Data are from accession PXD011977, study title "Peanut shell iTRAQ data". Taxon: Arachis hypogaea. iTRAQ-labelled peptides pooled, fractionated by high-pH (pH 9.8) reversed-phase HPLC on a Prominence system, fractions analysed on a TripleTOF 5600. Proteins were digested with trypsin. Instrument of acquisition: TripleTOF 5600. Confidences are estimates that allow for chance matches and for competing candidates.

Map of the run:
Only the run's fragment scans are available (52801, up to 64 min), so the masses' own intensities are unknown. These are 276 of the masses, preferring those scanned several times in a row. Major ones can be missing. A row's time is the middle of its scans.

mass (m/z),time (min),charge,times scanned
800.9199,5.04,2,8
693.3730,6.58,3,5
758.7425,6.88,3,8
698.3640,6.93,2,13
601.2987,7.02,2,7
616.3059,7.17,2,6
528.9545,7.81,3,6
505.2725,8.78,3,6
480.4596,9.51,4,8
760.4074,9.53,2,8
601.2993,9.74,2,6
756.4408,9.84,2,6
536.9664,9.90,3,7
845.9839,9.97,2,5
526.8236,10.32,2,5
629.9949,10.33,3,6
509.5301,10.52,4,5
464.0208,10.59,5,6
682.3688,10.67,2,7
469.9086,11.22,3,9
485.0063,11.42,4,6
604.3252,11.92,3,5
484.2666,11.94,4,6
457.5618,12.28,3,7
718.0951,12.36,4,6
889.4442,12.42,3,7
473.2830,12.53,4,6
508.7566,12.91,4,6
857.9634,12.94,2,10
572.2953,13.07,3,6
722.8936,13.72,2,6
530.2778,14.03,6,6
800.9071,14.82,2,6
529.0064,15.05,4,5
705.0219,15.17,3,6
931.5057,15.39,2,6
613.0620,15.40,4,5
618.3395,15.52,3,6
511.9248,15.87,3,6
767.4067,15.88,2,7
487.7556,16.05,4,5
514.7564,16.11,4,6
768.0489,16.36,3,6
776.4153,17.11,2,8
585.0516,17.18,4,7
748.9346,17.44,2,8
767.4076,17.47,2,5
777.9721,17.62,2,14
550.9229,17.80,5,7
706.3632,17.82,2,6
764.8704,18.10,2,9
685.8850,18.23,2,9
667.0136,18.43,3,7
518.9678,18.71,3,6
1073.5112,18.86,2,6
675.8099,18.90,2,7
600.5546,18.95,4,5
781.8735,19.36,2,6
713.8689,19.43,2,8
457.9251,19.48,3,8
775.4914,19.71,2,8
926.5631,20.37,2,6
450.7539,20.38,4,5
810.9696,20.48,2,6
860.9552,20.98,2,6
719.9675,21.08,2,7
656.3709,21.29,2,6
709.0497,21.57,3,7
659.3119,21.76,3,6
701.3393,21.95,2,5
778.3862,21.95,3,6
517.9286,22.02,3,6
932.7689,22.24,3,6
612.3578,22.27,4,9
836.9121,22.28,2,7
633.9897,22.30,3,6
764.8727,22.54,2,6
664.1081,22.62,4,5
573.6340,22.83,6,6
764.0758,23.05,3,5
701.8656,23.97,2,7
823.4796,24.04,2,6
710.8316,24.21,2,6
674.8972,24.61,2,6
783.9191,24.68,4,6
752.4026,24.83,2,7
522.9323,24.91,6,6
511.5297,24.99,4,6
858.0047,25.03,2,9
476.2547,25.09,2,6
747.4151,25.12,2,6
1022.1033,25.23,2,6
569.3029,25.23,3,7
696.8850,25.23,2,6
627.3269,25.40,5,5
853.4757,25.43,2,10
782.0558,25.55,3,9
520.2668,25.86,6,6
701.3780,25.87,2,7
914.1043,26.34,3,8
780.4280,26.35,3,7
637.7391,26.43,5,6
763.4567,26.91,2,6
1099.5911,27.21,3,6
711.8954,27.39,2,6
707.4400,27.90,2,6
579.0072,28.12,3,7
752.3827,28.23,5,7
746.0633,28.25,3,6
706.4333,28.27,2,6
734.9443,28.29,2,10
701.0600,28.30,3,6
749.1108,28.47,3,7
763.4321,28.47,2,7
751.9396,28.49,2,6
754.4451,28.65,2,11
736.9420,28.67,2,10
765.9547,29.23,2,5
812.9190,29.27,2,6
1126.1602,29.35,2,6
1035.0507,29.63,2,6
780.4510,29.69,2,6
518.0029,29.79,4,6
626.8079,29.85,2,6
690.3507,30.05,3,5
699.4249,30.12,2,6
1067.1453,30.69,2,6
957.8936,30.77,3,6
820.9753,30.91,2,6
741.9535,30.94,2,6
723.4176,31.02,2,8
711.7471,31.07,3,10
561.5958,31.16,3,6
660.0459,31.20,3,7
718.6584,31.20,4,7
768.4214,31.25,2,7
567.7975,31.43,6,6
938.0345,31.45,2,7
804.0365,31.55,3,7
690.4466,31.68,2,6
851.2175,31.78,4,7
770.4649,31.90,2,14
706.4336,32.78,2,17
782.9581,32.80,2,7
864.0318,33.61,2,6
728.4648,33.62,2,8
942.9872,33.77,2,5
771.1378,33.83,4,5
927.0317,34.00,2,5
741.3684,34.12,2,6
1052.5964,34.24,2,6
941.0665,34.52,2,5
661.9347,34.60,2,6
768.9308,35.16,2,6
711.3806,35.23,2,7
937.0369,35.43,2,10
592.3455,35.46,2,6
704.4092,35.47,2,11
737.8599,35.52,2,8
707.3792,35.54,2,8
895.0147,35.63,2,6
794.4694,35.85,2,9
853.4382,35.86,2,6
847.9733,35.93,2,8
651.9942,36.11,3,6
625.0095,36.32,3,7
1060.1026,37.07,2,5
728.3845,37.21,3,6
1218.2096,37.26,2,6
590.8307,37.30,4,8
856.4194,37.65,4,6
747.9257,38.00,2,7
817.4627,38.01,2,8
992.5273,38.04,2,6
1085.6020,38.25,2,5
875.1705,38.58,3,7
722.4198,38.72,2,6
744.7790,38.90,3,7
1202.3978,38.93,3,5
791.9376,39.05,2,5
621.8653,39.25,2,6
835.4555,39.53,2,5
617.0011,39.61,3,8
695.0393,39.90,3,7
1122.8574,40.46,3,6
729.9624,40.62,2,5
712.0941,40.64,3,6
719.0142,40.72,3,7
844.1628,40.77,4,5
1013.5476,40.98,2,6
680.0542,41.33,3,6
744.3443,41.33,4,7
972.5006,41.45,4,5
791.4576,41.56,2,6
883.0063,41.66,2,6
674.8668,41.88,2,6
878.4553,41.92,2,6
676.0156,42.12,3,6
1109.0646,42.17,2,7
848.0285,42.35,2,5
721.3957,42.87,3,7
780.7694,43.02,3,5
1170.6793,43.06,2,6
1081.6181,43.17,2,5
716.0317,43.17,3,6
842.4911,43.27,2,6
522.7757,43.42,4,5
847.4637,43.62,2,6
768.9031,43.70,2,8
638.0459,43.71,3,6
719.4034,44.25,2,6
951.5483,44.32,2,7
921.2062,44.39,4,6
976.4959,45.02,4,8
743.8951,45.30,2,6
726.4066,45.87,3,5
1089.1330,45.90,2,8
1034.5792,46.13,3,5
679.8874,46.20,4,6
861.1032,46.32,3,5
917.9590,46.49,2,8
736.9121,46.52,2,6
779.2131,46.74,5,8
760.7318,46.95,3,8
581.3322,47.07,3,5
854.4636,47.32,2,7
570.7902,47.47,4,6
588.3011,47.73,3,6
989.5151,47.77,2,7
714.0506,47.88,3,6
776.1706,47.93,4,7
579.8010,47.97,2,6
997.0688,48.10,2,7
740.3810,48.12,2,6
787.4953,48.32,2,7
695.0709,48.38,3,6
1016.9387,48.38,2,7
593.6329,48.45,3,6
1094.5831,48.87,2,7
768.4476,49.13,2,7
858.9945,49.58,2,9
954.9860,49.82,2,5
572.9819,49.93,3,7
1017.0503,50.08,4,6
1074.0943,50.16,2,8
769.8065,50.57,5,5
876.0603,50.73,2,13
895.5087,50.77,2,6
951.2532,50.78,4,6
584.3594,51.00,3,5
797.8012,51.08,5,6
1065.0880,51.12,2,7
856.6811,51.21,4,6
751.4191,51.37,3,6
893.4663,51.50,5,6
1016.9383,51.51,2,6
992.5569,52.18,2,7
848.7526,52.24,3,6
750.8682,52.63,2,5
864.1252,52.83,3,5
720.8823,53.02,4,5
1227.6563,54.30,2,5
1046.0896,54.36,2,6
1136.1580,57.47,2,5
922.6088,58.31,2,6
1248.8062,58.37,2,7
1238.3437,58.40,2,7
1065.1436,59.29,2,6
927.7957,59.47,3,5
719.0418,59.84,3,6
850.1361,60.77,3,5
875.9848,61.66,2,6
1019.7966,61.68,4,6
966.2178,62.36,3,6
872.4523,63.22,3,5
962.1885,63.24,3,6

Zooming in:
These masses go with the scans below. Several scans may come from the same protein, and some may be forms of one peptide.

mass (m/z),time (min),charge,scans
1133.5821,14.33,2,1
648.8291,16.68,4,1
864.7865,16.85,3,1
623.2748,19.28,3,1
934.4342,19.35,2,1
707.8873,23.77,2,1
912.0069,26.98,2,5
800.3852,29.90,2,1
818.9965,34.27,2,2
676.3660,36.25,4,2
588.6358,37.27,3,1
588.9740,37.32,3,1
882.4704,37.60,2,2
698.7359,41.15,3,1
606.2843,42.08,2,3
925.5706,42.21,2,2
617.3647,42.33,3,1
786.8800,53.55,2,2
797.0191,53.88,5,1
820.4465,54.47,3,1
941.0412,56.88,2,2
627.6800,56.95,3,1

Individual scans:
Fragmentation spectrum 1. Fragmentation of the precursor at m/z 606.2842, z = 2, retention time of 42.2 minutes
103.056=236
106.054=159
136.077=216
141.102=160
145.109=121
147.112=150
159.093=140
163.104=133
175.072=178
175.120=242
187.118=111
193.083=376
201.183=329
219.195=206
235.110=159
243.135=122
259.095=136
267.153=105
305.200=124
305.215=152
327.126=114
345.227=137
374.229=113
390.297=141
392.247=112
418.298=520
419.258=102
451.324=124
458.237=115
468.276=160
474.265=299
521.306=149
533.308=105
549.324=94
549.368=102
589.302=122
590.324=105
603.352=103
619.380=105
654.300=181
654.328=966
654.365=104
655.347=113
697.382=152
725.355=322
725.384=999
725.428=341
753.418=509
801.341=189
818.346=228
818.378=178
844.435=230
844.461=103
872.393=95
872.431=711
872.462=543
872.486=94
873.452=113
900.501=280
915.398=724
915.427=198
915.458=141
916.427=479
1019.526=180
Peak annotations:
| m/z | ion |
|---|---|
| 193.08 | y2+ +SS |
| 392.25 | b1+ +(itraq8)-S |
| 654.33 | b3+ +FD |
| 725.38 | b4+ +A |
| 872.43 | b5+ +F |
| 1019.53 | b6+ +F |
| 175.07 | y2-H2O+ |
| 521.31 | b2-H2O+ |
| 697.38 | a4+ |
| 844.46 | a5+ |
| 305.22 | tag ion |
Proposed sequence: (itraq8)-SFDAFFSS (60%)
Looks chimeric with: (itraq8)-LMGFFPNDDEVAR, charge 3, m/z 605.63; its peaks: y1+ 175.12, y3+ 345.23, y5+ 589.30, b5+ 900.50, y8+ 915.43

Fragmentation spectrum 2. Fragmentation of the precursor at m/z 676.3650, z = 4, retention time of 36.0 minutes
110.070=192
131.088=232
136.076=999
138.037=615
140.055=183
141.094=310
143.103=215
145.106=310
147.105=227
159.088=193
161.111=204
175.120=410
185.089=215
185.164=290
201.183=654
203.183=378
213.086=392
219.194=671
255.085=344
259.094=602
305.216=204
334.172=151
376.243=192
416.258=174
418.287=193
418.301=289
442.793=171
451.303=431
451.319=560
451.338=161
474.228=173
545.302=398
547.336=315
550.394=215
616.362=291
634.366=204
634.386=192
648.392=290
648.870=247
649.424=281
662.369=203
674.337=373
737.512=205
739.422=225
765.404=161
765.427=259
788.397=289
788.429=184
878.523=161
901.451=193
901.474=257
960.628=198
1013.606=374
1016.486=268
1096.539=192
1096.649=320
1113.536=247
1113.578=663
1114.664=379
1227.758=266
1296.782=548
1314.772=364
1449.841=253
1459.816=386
Peak annotations: no assignments
Proposed sequence: unidentified

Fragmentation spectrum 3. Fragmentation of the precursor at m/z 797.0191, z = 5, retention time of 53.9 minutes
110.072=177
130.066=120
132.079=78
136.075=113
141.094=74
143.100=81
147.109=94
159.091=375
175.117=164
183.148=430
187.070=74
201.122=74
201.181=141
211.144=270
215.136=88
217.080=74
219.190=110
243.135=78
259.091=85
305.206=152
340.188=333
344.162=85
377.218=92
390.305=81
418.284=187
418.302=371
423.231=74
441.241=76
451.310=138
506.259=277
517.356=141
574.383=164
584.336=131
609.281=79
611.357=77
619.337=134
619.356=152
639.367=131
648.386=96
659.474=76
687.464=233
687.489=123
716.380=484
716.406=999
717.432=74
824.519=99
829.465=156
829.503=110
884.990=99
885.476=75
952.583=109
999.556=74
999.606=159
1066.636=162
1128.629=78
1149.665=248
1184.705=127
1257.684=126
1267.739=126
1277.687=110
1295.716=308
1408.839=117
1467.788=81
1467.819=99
Peak annotations:
| m/z | ion |
|---|---|
| 175.12 | y1+ +R |
| 377.22 | y3+ +TT |
| 506.26 | y4+ +E |
| 619.34 | y5+ +L |
| 716.41 | y6+ +P |
| 829.47 | y7+ +L |
| 1128.63 | y10+ +EGL |
| 1257.68 | y11+ +E |
| 1467.82 | y13+ +PL |
| 418.30 | b1+ +(itraq8)-I |
| 517.36 | b2+ +V |
| 574.38 | b3+ +G |
| 687.46 | b4+ +L |
| 824.52 | b5+ +H |
| 952.58 | b6+ +Q |
| 1066.64 | b7+ +N |
| 584.34 | b8++ +T |
| 1295.72 | b9+ +Q |
| 1408.84 | b10+ +I |
| 884.99 | b14++ |
| 1149.67 | b8-H2O+ |
| 639.37 | b9-H2O++ |
| 390.31 | a1+ |
| 659.47 | a4+ |
| 1267.74 | a9+ |
| 183.15 | internal PL-CO |
| 187.07 | internal EG |
| 211.14 | internal PL |
| 217.08 | internal TD |
| 243.14 | internal LE |
| 259.09 | internal EE |
| 340.19 | internal EPL |
| 110.07 | imm. H |
| 159.09 | imm. W |
Proposed sequence: (itraq8)-IVGLHQNTQIGSTDITDTWEPLEEGLLPLETTR (99%)

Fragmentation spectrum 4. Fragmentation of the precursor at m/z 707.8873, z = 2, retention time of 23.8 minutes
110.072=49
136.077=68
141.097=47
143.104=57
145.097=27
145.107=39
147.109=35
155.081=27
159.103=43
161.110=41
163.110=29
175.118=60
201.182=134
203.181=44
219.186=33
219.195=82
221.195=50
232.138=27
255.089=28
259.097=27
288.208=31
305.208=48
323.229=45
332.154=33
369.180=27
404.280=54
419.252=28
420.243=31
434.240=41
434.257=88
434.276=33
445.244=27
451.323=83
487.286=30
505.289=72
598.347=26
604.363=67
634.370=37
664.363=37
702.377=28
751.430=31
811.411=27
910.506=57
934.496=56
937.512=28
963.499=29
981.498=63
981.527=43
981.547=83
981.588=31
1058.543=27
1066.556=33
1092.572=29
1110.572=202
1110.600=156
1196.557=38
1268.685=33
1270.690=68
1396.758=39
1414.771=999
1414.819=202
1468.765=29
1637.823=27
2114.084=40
Peak annotations:
| m/z | ion |
|---|---|
| 175.12 | y1+ +R |
| 664.36 | y6+ |
| 910.51 | y8+ +VF |
| 981.53 | y9+ +A |
| 434.26 | b1+ +(itraq8)-E |
| 505.29 | b2+ +A |
| 604.36 | b3+ +V |
| 751.43 | b4+ +F |
| 332.15 | y3-NH3+ |
| 445.24 | y4-NH3+ |
| 487.29 | b2-H2O+ |
Proposed sequence: (itraq8)-EAVFTTLSSR (90%)

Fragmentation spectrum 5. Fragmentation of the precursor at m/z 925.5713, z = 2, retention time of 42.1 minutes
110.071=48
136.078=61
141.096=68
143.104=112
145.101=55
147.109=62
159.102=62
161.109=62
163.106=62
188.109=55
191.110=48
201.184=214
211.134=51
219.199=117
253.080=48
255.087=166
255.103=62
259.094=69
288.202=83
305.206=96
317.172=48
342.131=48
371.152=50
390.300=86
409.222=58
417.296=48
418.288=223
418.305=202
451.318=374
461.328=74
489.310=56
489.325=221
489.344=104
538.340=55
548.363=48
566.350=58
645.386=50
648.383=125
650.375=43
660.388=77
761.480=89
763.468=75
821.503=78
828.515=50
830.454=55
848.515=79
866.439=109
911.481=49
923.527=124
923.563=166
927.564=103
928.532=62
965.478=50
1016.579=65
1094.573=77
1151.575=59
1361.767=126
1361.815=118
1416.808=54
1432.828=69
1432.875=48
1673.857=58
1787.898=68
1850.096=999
Peak annotations:
| m/z | ion |
|---|---|
| 451.32 | y1+ +K(itraq8) |
| 566.35 | y2+ +D |
| 923.56 | y5+ +PIF |
| 1361.82 | y9+ |
| 1432.83 | y10+ +A |
| 418.31 | b1+ +(itraq8)-L |
| 489.33 | b2+ +A |
| 828.52 | b5+ +PEL |
| 927.56 | b6+ +V |
| 390.30 | a1+ |
Proposed sequence: (itraq8)-LAPELVPIFDK(itraq8) (99%)

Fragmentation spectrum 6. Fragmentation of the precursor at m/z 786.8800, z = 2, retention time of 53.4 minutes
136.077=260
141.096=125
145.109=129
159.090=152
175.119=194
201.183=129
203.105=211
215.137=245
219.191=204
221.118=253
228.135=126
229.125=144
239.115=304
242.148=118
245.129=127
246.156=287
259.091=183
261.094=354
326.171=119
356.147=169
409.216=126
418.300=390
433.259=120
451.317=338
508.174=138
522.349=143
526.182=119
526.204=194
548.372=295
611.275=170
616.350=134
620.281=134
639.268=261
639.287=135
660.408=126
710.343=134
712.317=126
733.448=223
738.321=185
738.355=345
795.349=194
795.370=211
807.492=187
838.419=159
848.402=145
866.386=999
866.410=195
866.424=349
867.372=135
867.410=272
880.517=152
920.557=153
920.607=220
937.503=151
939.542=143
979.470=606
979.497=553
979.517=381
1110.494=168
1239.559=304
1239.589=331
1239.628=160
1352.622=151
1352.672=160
Peak annotations:
| m/z | ion |
|---|---|
| 221.12 | y2+ +TT |
| 239.12 | b2+ +TH |
| 526.18 | b5+ +DGD |
| 639.27 | b6+ +I |
| 738.36 | b7+ +V |
| 795.37 | b8+ +G |
| 866.41 | b9+ +A |
| 979.50 | b10+ +I |
| 1239.56 | b12+ +ME |
| 620.28 | b12++ |
| 1352.67 | b13+ +L |
| 203.11 | y2-H2O+ |
| 508.17 | b5-H2O+ |
| 848.40 | b9-H2O+ |
| 611.28 | b12-H2O++ |
| 228.14 | internal VGA |
Proposed sequence: THDGDIVGAIMELTT (99%)

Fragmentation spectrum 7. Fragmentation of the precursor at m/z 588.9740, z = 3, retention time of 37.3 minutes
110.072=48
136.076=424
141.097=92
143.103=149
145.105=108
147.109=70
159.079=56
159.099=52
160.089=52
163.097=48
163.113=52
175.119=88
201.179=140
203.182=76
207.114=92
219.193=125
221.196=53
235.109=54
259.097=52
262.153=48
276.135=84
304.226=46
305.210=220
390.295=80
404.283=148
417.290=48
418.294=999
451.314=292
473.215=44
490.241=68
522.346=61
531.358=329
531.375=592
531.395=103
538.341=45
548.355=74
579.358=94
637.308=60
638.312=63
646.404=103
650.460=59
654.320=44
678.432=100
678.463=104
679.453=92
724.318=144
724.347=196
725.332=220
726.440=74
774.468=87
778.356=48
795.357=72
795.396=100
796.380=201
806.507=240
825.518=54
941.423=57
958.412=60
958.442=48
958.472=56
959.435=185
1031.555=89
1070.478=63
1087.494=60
Peak annotations:
| m/z | ion |
|---|---|
| 175.12 | y1+ +R |
| 262.15 | y2+ +S |
| 490.24 | y4+ +NN |
| 637.31 | y5+ +F |
| 724.35 | y6+ +S |
| 958.44 | y8+ +YA |
| 418.29 | b1+ +(itraq8)-L |
| 531.38 | b2+ +I |
| 806.51 | b4+ +FQ |
| 473.22 | y4-NH3+ |
| 778.36 | y7-NH3+ |
| 941.42 | y8-NH3+ |
| 390.30 | a1+ |
| 650.46 | a3+ |
| 136.08 | imm. Y |
| 638.31 | y5+ M+1 |
Proposed sequence: (itraq8)-LIFQYASFNNSR picked at isotope +1 (85%)

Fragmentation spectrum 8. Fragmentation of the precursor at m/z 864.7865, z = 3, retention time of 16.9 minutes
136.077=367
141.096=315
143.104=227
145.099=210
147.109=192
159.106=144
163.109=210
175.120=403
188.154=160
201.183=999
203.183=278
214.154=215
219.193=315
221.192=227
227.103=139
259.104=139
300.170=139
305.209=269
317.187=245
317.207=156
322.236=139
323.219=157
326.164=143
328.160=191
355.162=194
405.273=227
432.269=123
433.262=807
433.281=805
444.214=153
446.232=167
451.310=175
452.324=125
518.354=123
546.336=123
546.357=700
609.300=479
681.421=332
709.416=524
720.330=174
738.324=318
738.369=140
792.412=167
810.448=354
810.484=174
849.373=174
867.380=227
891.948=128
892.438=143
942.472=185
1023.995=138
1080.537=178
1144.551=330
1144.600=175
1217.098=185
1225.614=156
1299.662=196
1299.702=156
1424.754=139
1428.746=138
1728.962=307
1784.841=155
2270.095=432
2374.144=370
Peak annotations:
| m/z | ion |
|---|---|
| 175.12 | y1+ +R |
| 317.19 | y3+ +AA |
| 446.23 | y4+ +E |
| 609.30 | y5+ +Y |
| 867.38 | y7+ +EE |
| 1299.70 | y8+ +K(itraq8) |
| 1428.75 | y9+ +E |
| 891.95 | y12++ +PEQ |
| 942.47 | y13++ +T |
| 1024.00 | y14++ +Y |
| 1080.54 | y15++ +L |
| 546.36 | b2+ +(itraq8)-QL |
| 709.42 | b3+ +Y |
| 300.17 | y3-NH3+ |
| 720.33 | y6-H2O+ |
| 849.37 | y7-H2O+ |
| 405.27 | a1+ |
| 518.35 | a2+ |
| 681.42 | a3+ |
| 355.16 | internal PEQ |
| 136.08 | imm. Y |
Proposed sequence: (itraq8)-QLYTPEQEK(itraq8)EEYEAAR (99%)

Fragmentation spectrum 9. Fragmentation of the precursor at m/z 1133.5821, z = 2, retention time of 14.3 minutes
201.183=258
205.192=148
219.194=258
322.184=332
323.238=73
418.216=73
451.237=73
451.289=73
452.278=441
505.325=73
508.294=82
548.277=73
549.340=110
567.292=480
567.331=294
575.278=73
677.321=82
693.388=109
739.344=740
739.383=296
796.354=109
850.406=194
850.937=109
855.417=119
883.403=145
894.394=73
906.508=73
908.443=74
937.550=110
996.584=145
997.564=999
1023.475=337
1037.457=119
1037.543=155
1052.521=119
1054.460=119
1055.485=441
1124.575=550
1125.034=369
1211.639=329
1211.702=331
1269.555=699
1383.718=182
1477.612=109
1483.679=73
Peak annotations:
| m/z | ion |
|---|---|
| 322.18 | y2+ +FR |
| 997.56 | y5+ +K(itraq8)NE |
| 1383.72 | y9+ |
| 850.41 | y13++ |
| 452.28 | b1+ +(itraq8)-F |
| 739.34 | b4+ +DGD |
| 883.40 | b6+ +GS |
| 1269.56 | b10+ |
| 908.44 | b12++ +K(itraq8)N |
| 1125.03 | p-NH3++ |
Proposed sequence: (itraq8)-FDGDGSGDVDK(itraq8)NEFR (99%)

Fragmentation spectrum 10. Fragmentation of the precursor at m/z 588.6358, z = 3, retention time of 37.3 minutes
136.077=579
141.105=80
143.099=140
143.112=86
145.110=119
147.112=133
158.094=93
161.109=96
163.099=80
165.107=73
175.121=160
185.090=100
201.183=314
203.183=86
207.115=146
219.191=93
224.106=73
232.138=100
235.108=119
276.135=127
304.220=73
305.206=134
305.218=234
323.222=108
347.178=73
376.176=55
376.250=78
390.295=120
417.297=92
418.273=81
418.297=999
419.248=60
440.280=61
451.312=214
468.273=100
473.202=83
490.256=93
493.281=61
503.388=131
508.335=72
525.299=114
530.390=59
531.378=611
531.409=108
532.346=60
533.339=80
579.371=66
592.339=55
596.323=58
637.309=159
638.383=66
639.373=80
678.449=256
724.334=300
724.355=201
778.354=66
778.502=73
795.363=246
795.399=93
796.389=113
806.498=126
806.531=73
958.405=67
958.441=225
Peak annotations:
| m/z | ion |
|---|---|
| 175.12 | y1+ +R |
| 637.31 | y5+ |
| 724.33 | y6+ +S |
| 795.36 | y7+ +A |
| 958.44 | y8+ +Y |
| 418.30 | b1+ +(itraq8)-L |
| 531.38 | b2+ +I |
| 678.45 | b3+ +F |
| 806.50 | b4+ +Q |
| 158.09 | y1-NH3+ |
| 473.20 | y4-NH3+ |
| 778.35 | y7-NH3+ |
| 390.30 | a1+ |
| 503.39 | a2+ |
| 207.12 | internal YA-CO |
| 235.11 | internal YA |
| 276.14 | internal FQ |
| 136.08 | imm. Y |
Proposed sequence: (itraq8)-LIFQYASFNNSR (99%)

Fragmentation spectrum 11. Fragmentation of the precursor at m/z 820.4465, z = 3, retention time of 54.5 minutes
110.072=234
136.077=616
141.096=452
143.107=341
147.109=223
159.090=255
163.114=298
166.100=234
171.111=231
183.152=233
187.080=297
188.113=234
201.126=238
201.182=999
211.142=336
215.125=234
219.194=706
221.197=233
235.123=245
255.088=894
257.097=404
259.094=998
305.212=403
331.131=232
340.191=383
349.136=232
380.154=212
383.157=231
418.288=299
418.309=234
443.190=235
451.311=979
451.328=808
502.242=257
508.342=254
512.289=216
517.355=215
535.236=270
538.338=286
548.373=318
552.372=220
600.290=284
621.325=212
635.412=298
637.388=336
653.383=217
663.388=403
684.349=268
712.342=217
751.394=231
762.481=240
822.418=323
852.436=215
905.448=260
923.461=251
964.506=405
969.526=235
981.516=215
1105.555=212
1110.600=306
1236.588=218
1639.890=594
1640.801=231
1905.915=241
Peak annotations:
| m/z | ion |
|---|---|
| 451.31 | y1+ +K(itraq8) |
| 538.34 | y2+ +S |
| 635.41 | y3+ +P |
| 1110.60 | y8+ |
| 663.39 | b4+ |
| 762.48 | b5+ +V |
| 305.21 | tag ion |
Proposed sequence: (itraq8)-SSLAVLDDMIAAGFEPSK(itraq8) (60%); or (itraq8)-SNERRLSASTNNSVGMK(itraq8) (5%)
Different peptides fit this precursor.

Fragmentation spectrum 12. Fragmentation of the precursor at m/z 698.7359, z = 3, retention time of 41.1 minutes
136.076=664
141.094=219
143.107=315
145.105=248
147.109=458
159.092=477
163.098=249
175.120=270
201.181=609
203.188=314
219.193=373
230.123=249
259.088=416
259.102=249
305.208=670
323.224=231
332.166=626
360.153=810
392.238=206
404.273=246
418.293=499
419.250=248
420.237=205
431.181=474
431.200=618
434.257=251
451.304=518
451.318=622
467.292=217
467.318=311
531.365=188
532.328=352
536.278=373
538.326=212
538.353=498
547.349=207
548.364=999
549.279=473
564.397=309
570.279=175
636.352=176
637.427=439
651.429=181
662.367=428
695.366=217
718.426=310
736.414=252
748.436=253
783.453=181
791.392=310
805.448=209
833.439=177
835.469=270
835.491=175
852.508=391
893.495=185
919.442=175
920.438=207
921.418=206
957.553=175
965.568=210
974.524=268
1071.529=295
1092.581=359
Peak annotations:
| m/z | ion |
|---|---|
| 451.32 | y1+ +K(itraq8) |
| 548.36 | y2+ +P |
| 392.24 | b1+ +(itraq8)-S |
| 736.41 | b5+ |
| 835.49 | b6+ +V |
| 1092.58 | b8+ +QE |
Proposed sequence: (itraq8)-SGISSVQELLDIPK(itraq8) (90%)

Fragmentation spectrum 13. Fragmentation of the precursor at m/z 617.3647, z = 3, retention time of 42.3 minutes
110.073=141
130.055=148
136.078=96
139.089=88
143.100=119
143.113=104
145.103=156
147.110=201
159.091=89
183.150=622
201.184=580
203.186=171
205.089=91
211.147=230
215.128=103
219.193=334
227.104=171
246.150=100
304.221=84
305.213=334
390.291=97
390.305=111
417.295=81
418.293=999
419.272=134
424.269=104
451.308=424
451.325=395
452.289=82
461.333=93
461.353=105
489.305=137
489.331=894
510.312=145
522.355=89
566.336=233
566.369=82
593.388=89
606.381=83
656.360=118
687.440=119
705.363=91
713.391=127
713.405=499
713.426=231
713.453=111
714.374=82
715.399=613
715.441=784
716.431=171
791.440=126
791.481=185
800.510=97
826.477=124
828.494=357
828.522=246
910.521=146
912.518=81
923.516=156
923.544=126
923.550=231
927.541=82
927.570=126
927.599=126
Same neutral mass as scan 5, at another charge and at about the same time. The peaks in common include scan 5's b2+, b5+, b6+, y1+, y2+ and y5+.
Peak annotations:
| m/z | ion |
|---|---|
| 451.33 | y1+ +K(itraq8) |
| 566.34 | y2+ +D |
| 713.41 | y3+ +F |
| 826.48 | y4+ +I |
| 923.55 | y5+ +P |
| 418.29 | b1+ +(itraq8)-L |
| 489.33 | b2+ +A |
| 715.44 | b4+ +PE |
| 828.52 | b5+ +L |
| 927.57 | b6+ +V |
| 390.31 | a1+ |
| 461.33 | a2+ |
| 800.51 | a5+ |
| 305.21 | tag ion |
Proposed sequence: (itraq8)-LAPELVPIFDK(itraq8) (99%)

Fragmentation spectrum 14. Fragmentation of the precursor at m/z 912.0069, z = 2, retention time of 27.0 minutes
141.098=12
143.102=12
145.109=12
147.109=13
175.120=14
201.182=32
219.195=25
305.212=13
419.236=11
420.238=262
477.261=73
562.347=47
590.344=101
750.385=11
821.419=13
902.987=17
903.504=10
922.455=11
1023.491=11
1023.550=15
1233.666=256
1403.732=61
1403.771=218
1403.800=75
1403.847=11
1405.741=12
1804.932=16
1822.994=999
Peak annotations:
| m/z | ion |
|---|---|
| 175.12 | y1+ +R |
| 750.39 | y7+ |
| 821.42 | y8+ +A |
| 1233.67 | y12+ |
| 1403.77 | y14+ +GI |
| 420.24 | b1+ +(itraq8)-N(deam) |
| 477.26 | b2+ +G |
| 590.34 | b3+ +I |
| 562.35 | a3+ |
| 902.99 | p-H2O++ |
| 903.50 | p-NH3++ |
| 1822.99 | p+ |
| 305.21 | tag ion |
Proposed sequence: (itraq8)-N(deam)GIPLTTAAAANFTR (85%)

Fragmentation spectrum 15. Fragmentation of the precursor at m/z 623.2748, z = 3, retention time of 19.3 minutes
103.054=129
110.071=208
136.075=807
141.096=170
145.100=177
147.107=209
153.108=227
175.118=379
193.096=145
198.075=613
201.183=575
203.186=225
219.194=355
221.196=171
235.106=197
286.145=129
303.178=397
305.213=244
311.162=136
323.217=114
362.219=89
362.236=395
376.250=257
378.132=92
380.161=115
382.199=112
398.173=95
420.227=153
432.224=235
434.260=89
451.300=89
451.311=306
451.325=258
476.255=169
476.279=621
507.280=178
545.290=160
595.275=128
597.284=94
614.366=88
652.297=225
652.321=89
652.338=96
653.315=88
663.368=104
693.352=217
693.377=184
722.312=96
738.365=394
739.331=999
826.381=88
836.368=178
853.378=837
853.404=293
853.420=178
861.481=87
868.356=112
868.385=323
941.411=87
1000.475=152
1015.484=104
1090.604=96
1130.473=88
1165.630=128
Peak annotations:
| m/z | ion |
|---|---|
| 175.12 | y1+ +R |
| 303.18 | y2+ +Q |
| 432.22 | y3+ +E |
| 595.28 | y4+ +Y |
| 652.30 | y5+ +G |
| 739.33 | y6+ +S |
| 868.39 | y7+ +E |
| 1130.47 | y9+ +DF |
| 362.24 | b1+ +(itraq8)-G |
| 476.28 | b2+ +N |
| 738.37 | b4+ +FD |
| 853.40 | b5+ +D |
| 1000.48 | b6+ +F |
| 722.31 | y6-NH3+ |
| 836.37 | b5-NH3+ |
| 378.13 | internal FDD |
| 136.08 | imm. Y |
| 305.21 | tag ion |
Proposed sequence: (itraq8)-GNFDDFESGYEQR (99%)

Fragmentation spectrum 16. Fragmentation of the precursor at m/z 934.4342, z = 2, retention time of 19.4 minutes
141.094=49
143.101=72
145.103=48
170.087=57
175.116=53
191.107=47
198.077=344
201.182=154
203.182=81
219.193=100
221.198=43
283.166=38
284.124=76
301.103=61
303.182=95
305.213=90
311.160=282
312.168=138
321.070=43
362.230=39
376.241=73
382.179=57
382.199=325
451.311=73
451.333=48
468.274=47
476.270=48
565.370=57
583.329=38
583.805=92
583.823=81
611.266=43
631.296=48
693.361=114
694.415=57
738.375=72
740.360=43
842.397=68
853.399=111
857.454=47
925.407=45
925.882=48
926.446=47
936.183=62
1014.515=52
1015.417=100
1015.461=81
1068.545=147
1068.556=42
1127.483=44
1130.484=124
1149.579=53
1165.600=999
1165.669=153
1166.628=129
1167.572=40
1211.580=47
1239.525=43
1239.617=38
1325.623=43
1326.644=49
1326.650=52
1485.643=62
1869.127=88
The same neutral mass as scan 15, in a different charge state and at about the same time. Shared peaks include that scan's b1+, b2+, b4+, b5+, y1+, y2+ and y9+.
Peak annotations:
| m/z | ion |
|---|---|
| 175.12 | y1+ +R |
| 303.18 | y2+ +Q |
| 1015.46 | y8+ |
| 1130.48 | y9+ +D |
| 362.23 | b1+ +(itraq8)-G |
| 476.27 | b2+ +N |
| 738.38 | b4+ +FD |
| 853.40 | b5+ +D |
| 925.41 | p-H2O++ |
| 305.21 | tag ion |
Proposed sequence: (itraq8)-GNFDDFESGYEQR (90%)

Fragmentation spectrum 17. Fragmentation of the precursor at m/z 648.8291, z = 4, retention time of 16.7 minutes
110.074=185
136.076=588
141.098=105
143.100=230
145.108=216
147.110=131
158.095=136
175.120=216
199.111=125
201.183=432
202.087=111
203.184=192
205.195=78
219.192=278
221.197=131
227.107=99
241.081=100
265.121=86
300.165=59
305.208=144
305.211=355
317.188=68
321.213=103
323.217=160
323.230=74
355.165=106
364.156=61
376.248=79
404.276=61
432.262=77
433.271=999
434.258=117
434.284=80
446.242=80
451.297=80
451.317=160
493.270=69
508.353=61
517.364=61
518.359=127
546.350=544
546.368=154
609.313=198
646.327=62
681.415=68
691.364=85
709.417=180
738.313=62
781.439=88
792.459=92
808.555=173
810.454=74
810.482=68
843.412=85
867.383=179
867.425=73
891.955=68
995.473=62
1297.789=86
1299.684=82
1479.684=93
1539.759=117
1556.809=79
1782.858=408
The same neutral mass as scan 8, at another charge and at about the same time. Recurring here: scan 8's b2+, b3+, y1+, y3+, y4+, y7+, y8+ and y12++.
Peak annotations:
| m/z | ion |
|---|---|
| 175.12 | y1+ +R |
| 317.19 | y3+ +AA |
| 446.24 | y4+ +E |
| 867.38 | y7+ +EEY |
| 1299.68 | y8+ +K(itraq8) |
| 1556.81 | y10+ +QE |
| 843.41 | y11++ +E |
| 1782.86 | y12+ +P |
| 891.96 | y12++ |
| 433.27 | b1+ +(itraq8)-Q |
| 546.35 | b2+ +L |
| 709.42 | b3+ +Y |
| 810.45 | b4+ +T |
| 158.10 | y1-NH3+ |
| 300.17 | y3-NH3+ |
| 1539.76 | y10-NH3+ |
| 792.46 | b4-H2O+ |
| 518.36 | a2+ |
| 681.42 | a3+ |
| 136.08 | imm. Y |
| 305.21 | tag ion |
Proposed sequence: (itraq8)-QLYTPEQEK(itraq8)EEYEAAR (99%)

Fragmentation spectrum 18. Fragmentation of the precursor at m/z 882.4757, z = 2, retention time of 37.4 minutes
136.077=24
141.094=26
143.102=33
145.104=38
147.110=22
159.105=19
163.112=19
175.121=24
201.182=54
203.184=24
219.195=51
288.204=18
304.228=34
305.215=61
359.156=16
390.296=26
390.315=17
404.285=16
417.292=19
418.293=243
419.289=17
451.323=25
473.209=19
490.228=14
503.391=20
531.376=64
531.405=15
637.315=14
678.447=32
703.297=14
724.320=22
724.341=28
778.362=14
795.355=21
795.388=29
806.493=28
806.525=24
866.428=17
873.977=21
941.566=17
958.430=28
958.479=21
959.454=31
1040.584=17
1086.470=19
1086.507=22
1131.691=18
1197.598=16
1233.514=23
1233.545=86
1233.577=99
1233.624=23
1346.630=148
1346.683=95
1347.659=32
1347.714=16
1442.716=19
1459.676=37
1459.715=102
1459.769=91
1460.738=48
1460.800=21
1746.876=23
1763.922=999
The same neutral mass as scan 10, at another charge and at about the same time. The peaks in common include that scan's b1+, b2+, b3+, b4+, y1+, y5+, y6+ and y8+.
Peak annotations:
| m/z | ion |
|---|---|
| 175.12 | y1+ +R |
| 490.23 | y4+ +NNS |
| 637.32 | y5+ +F |
| 724.34 | y6+ +S |
| 795.39 | y7+ +A |
| 958.43 | y8+ +Y |
| 1086.51 | y9+ +Q |
| 1233.58 | y10+ +F |
| 1346.63 | y11+ +I |
| 418.29 | b1+ +(itraq8)-L |
| 531.38 | b2+ +I |
| 678.45 | b3+ +F |
| 806.49 | b4+ +Q |
| 473.21 | y4-NH3+ |
| 778.36 | y7-NH3+ |
| 390.30 | a1+ |
| 503.39 | a2+ |
| 873.98 | p-NH3++ |
| 1763.92 | p+ |
| 136.08 | imm. Y |
Proposed sequence: (itraq8)-LIFQYASFNNSR (99%)

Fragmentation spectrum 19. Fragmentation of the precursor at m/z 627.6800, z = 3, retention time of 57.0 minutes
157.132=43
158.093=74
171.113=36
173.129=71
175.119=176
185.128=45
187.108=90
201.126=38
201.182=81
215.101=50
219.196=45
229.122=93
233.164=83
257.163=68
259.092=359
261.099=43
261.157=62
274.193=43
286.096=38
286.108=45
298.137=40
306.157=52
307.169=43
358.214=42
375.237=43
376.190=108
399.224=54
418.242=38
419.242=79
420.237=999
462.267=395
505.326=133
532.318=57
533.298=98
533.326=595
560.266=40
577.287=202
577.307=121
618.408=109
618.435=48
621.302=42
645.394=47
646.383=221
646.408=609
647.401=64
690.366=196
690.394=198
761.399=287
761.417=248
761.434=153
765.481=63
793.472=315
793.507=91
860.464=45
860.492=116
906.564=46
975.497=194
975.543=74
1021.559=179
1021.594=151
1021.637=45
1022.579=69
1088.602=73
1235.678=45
Peak annotations:
| m/z | ion |
|---|---|
| 175.12 | y1+ +R |
| 375.24 | y3+ +TV |
| 462.27 | y4+ +S |
| 577.29 | y5+ +D |
| 690.37 | y6+ +L |
| 761.42 | y7+ +A |
| 860.49 | y8+ +V |
| 975.50 | y9+ +D |
| 1088.60 | y10+ +L |
| 1235.68 | y11+ +F |
| 420.24 | b1+ +(itraq8)-D |
| 533.33 | b2+ +L |
| 646.41 | b3+ +L |
| 793.47 | b4+ +F |
| 906.56 | b5+ +L |
| 1021.59 | b6+ +D |
| 158.09 | y1-NH3+ |
| 257.16 | y2-NH3+ |
| 358.21 | y3-NH3+ |
| 560.27 | y5-NH3+ |
| 505.33 | a2+ |
| 618.41 | a3+ |
| 765.48 | a4+ |
| 157.13 | internal AL-CO |
| 171.11 | internal VA |
| 185.13 | internal AL |
| 187.11 | internal DV-CO |
| 215.10 | internal DV |
| 376.19 | internal FLD |
| 399.22 | internal LDVA |
Proposed sequence: (itraq8)-DLLFLDVALDSTVR (99%)

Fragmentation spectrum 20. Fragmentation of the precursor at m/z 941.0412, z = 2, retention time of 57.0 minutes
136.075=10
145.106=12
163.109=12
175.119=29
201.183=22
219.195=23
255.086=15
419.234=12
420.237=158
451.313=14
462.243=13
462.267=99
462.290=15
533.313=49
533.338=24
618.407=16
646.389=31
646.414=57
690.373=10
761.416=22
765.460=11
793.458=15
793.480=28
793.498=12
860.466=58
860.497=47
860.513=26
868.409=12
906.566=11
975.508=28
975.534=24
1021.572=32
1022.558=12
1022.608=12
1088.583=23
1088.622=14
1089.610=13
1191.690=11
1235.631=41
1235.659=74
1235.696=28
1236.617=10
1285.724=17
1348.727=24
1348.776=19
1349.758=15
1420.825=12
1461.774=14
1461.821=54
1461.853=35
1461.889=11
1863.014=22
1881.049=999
Same neutral mass as scan 19, at another charge and at about the same time. Recurring here: that scan's y1+, y4+, y6+, y7+, y8+, y9+, y10+ and y11+.
Peak annotations:
| m/z | ion |
|---|---|
| 175.12 | y1+ +R |
| 462.27 | y4+ +STV |
| 690.37 | y6+ +LD |
| 761.42 | y7+ +A |
| 860.50 | y8+ +V |
| 975.51 | y9+ +D |
| 1088.58 | y10+ +L |
| 1235.66 | y11+ +F |
| 1348.73 | y12+ +L |
| 1461.82 | y13+ +L |
| 420.24 | b1+ +(itraq8)-D |
| 533.31 | b2+ +L |
| 646.41 | b3+ +L |
| 793.48 | b4+ +F |
| 906.57 | b5+ +L |
| 1021.57 | b6+ +D |
| 1191.69 | b8+ +VA |
| 618.41 | a3+ |
| 1881.05 | p+ |
Proposed sequence: (itraq8)-DLLFLDVALDSTVR (99%)

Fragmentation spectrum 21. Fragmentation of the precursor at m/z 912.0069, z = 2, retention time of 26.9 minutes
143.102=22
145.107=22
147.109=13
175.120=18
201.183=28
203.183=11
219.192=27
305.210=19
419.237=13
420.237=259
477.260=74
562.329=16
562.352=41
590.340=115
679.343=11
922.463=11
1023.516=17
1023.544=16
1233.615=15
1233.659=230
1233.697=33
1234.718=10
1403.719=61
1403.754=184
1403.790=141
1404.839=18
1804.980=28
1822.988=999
Same precursor as scan 14 and at about the same time. The peaks in common include that scan's b1+, b2+, b3+, y1+, y12+ and y14+.
Peak annotations:
| m/z | ion |
|---|---|
| 175.12 | y1+ +R |
| 679.34 | y6+ |
| 922.46 | y9+ +TAA |
| 1023.52 | y10+ +T |
| 1233.66 | y12+ +PL |
| 1403.75 | y14+ +GI |
| 420.24 | b1+ +(itraq8)-N(deam) |
| 477.26 | b2+ +G |
| 590.34 | b3+ +I |
| 562.35 | a3+ |
| 1822.99 | p+ |
| 305.21 | tag ion |
Proposed sequence: (itraq8)-N(deam)GIPLTTAAAANFTR (99%)

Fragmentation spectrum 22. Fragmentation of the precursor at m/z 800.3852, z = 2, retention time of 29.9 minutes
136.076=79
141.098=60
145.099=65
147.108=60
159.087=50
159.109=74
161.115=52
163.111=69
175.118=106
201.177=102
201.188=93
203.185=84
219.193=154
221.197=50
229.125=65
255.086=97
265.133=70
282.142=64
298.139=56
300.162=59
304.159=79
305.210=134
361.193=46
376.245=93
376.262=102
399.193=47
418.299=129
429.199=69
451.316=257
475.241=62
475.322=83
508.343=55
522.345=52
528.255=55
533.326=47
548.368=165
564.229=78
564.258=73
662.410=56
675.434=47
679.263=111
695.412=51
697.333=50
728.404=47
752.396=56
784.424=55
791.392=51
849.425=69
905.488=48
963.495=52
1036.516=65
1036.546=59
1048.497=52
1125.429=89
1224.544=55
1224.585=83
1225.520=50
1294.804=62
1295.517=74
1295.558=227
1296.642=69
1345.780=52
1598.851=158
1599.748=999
Peak annotations:
| m/z | ion |
|---|---|
| 175.12 | y1+ +R |
| 304.16 | y2+ +E |
| 564.23 | y4+ +ME |
| 679.26 | y5+ +D |
| 1125.43 | y9+ |
| 1224.54 | y10+ +V |
| 376.25 | b1+ +(itraq8)-A |
| 475.32 | b2+ +V |
| 675.43 | b4+ +SL |
| 1036.52 | b7+ +MDD |
| 791.39 | p-H2O++ |
| 1599.75 | p+ |
| 305.21 | tag ion |
Proposed sequence: (itraq8)-AVSLMDDMEER (90%)

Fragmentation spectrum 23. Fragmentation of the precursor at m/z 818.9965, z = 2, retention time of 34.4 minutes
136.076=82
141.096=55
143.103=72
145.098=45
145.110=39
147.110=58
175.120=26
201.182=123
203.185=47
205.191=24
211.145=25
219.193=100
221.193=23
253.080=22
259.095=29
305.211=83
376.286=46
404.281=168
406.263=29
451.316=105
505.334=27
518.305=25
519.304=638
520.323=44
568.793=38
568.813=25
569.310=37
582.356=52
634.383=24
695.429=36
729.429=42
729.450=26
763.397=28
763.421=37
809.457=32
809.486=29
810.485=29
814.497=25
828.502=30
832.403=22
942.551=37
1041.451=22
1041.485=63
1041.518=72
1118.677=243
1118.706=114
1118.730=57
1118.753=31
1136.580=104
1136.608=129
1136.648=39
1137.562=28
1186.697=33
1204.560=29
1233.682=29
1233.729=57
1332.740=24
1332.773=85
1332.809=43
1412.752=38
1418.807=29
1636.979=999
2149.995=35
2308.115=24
Peak annotations:
| m/z | ion |
|---|---|
| 451.32 | y1+ +K(itraq8) |
| 582.36 | y2+ +M |
| 809.49 | y4+ +NL |
| 1118.68 | y7+ +PLV |
| 1233.73 | y8+ +D |
| 404.28 | b1+ +(itraq8)-V |
| 519.30 | b2+ +D |
| 729.45 | b4+ +PL |
| 828.50 | b5+ +V |
| 942.55 | b6+ +N |
| 1186.70 | b8+ +LM |
| 376.29 | a1+ |
| 810.49 | p-NH3++ |
| 1636.98 | p+ |
| 305.21 | tag ion |
Proposed sequence: (itraq8)-VDPLVNLMK(itraq8) (99%)

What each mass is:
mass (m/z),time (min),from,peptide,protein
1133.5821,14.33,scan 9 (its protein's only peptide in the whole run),(itraq8)-FDGDGSGDVDK(itraq8)NEFR,EF-hand domain-containing protein (A0A445EUE7) (rests on one peptide)
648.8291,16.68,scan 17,(itraq8)-QLYTPEQEK(itraq8)EEYEAAR,Uncharacterized protein (A0A444ZVR5)
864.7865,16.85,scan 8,(itraq8)-QLYTPEQEK(itraq8)EEYEAAR,Uncharacterized protein (A0A444ZVR5)
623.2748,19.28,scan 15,(itraq8)-GNFDDFESGYEQR,ABC transporter domain-containing protein (A0A445AU38)
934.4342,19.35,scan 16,(itraq8)-GNFDDFESGYEQR,ABC transporter domain-containing protein (A0A445AU38)
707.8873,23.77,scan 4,(itraq8)-EAVFTTLSSR,Phosphoribosyl-AMP cyclohydrolase domain-containing protein (A0A444YRX3)
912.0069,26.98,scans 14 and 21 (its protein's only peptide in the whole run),(itraq8)-N(deam)GIPLTTAAAANFTR,Proteasome subunit beta (A0A445A0P3) (rests on one peptide)
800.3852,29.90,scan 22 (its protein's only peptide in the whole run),(itraq8)-AVSLMDDMEER,Pentacotripeptide-repeat region of PRORP domain-containing protein (A0A445EI89) (rests on one peptide)
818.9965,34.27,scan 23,(itraq8)-VDPLVNLMK(itraq8),AAA+ ATPase domain-containing protein (A0A445DL53)
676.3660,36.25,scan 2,not assigned,-
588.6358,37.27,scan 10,(itraq8)-LIFQYASFNNSR,psbA
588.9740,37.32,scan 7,(itraq8)-LIFQYASFNNSR picked at isotope +1,psbA
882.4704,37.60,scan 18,(itraq8)-LIFQYASFNNSR,psbA
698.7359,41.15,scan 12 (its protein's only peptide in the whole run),(itraq8)-SGISSVQELLDIPK(itraq8),RNA helicase (A0A444X7M2) (rests on one peptide)
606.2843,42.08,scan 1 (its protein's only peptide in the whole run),(itraq8)-SFDAFFSS (uncertain),"glyoxylate reductase (NADP(+)) (A0A445BPA9), if the peptide is right (rests on one peptide)"
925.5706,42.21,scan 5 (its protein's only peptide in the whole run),(itraq8)-LAPELVPIFDK(itraq8),Uncharacterized protein (A0A445DB76) (rests on one peptide)
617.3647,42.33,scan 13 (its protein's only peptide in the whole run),(itraq8)-LAPELVPIFDK(itraq8),Uncharacterized protein (A0A445DB76) (rests on one peptide)
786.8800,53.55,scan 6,THDGDIVGAIMELTT,NAC-A/B domain-containing protein (A0A444X4F5)
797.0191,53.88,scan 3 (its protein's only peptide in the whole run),(itraq8)-IVGLHQNTQIGSTDITDTWEPLEEGLLPLETTR,DNA/RNA-binding protein Alba-like domain-containing protein (A0A445CJR0) (rests on one peptide)
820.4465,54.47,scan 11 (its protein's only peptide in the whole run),(itraq8)-SSLAVLDDMIAAGFEPSK(itraq8) (uncertain),"Pentacotripeptide-repeat region of PRORP domain-containing protein (A0A445D5P2), if the peptide is right (rests on one peptide)"
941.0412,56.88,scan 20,(itraq8)-DLLFLDVALDSTVR,Uncharacterized protein (A0A444ZVR5)
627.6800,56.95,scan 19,(itraq8)-DLLFLDVALDSTVR,Uncharacterized protein (A0A444ZVR5)

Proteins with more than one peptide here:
- Scans 8, 17, 19 and 20: 2 peptides of Uncharacterized protein (Ahy_B03g062802, A0A444ZVR5). These scans cover residues 240-255 and 868-881 of its 1479 residues.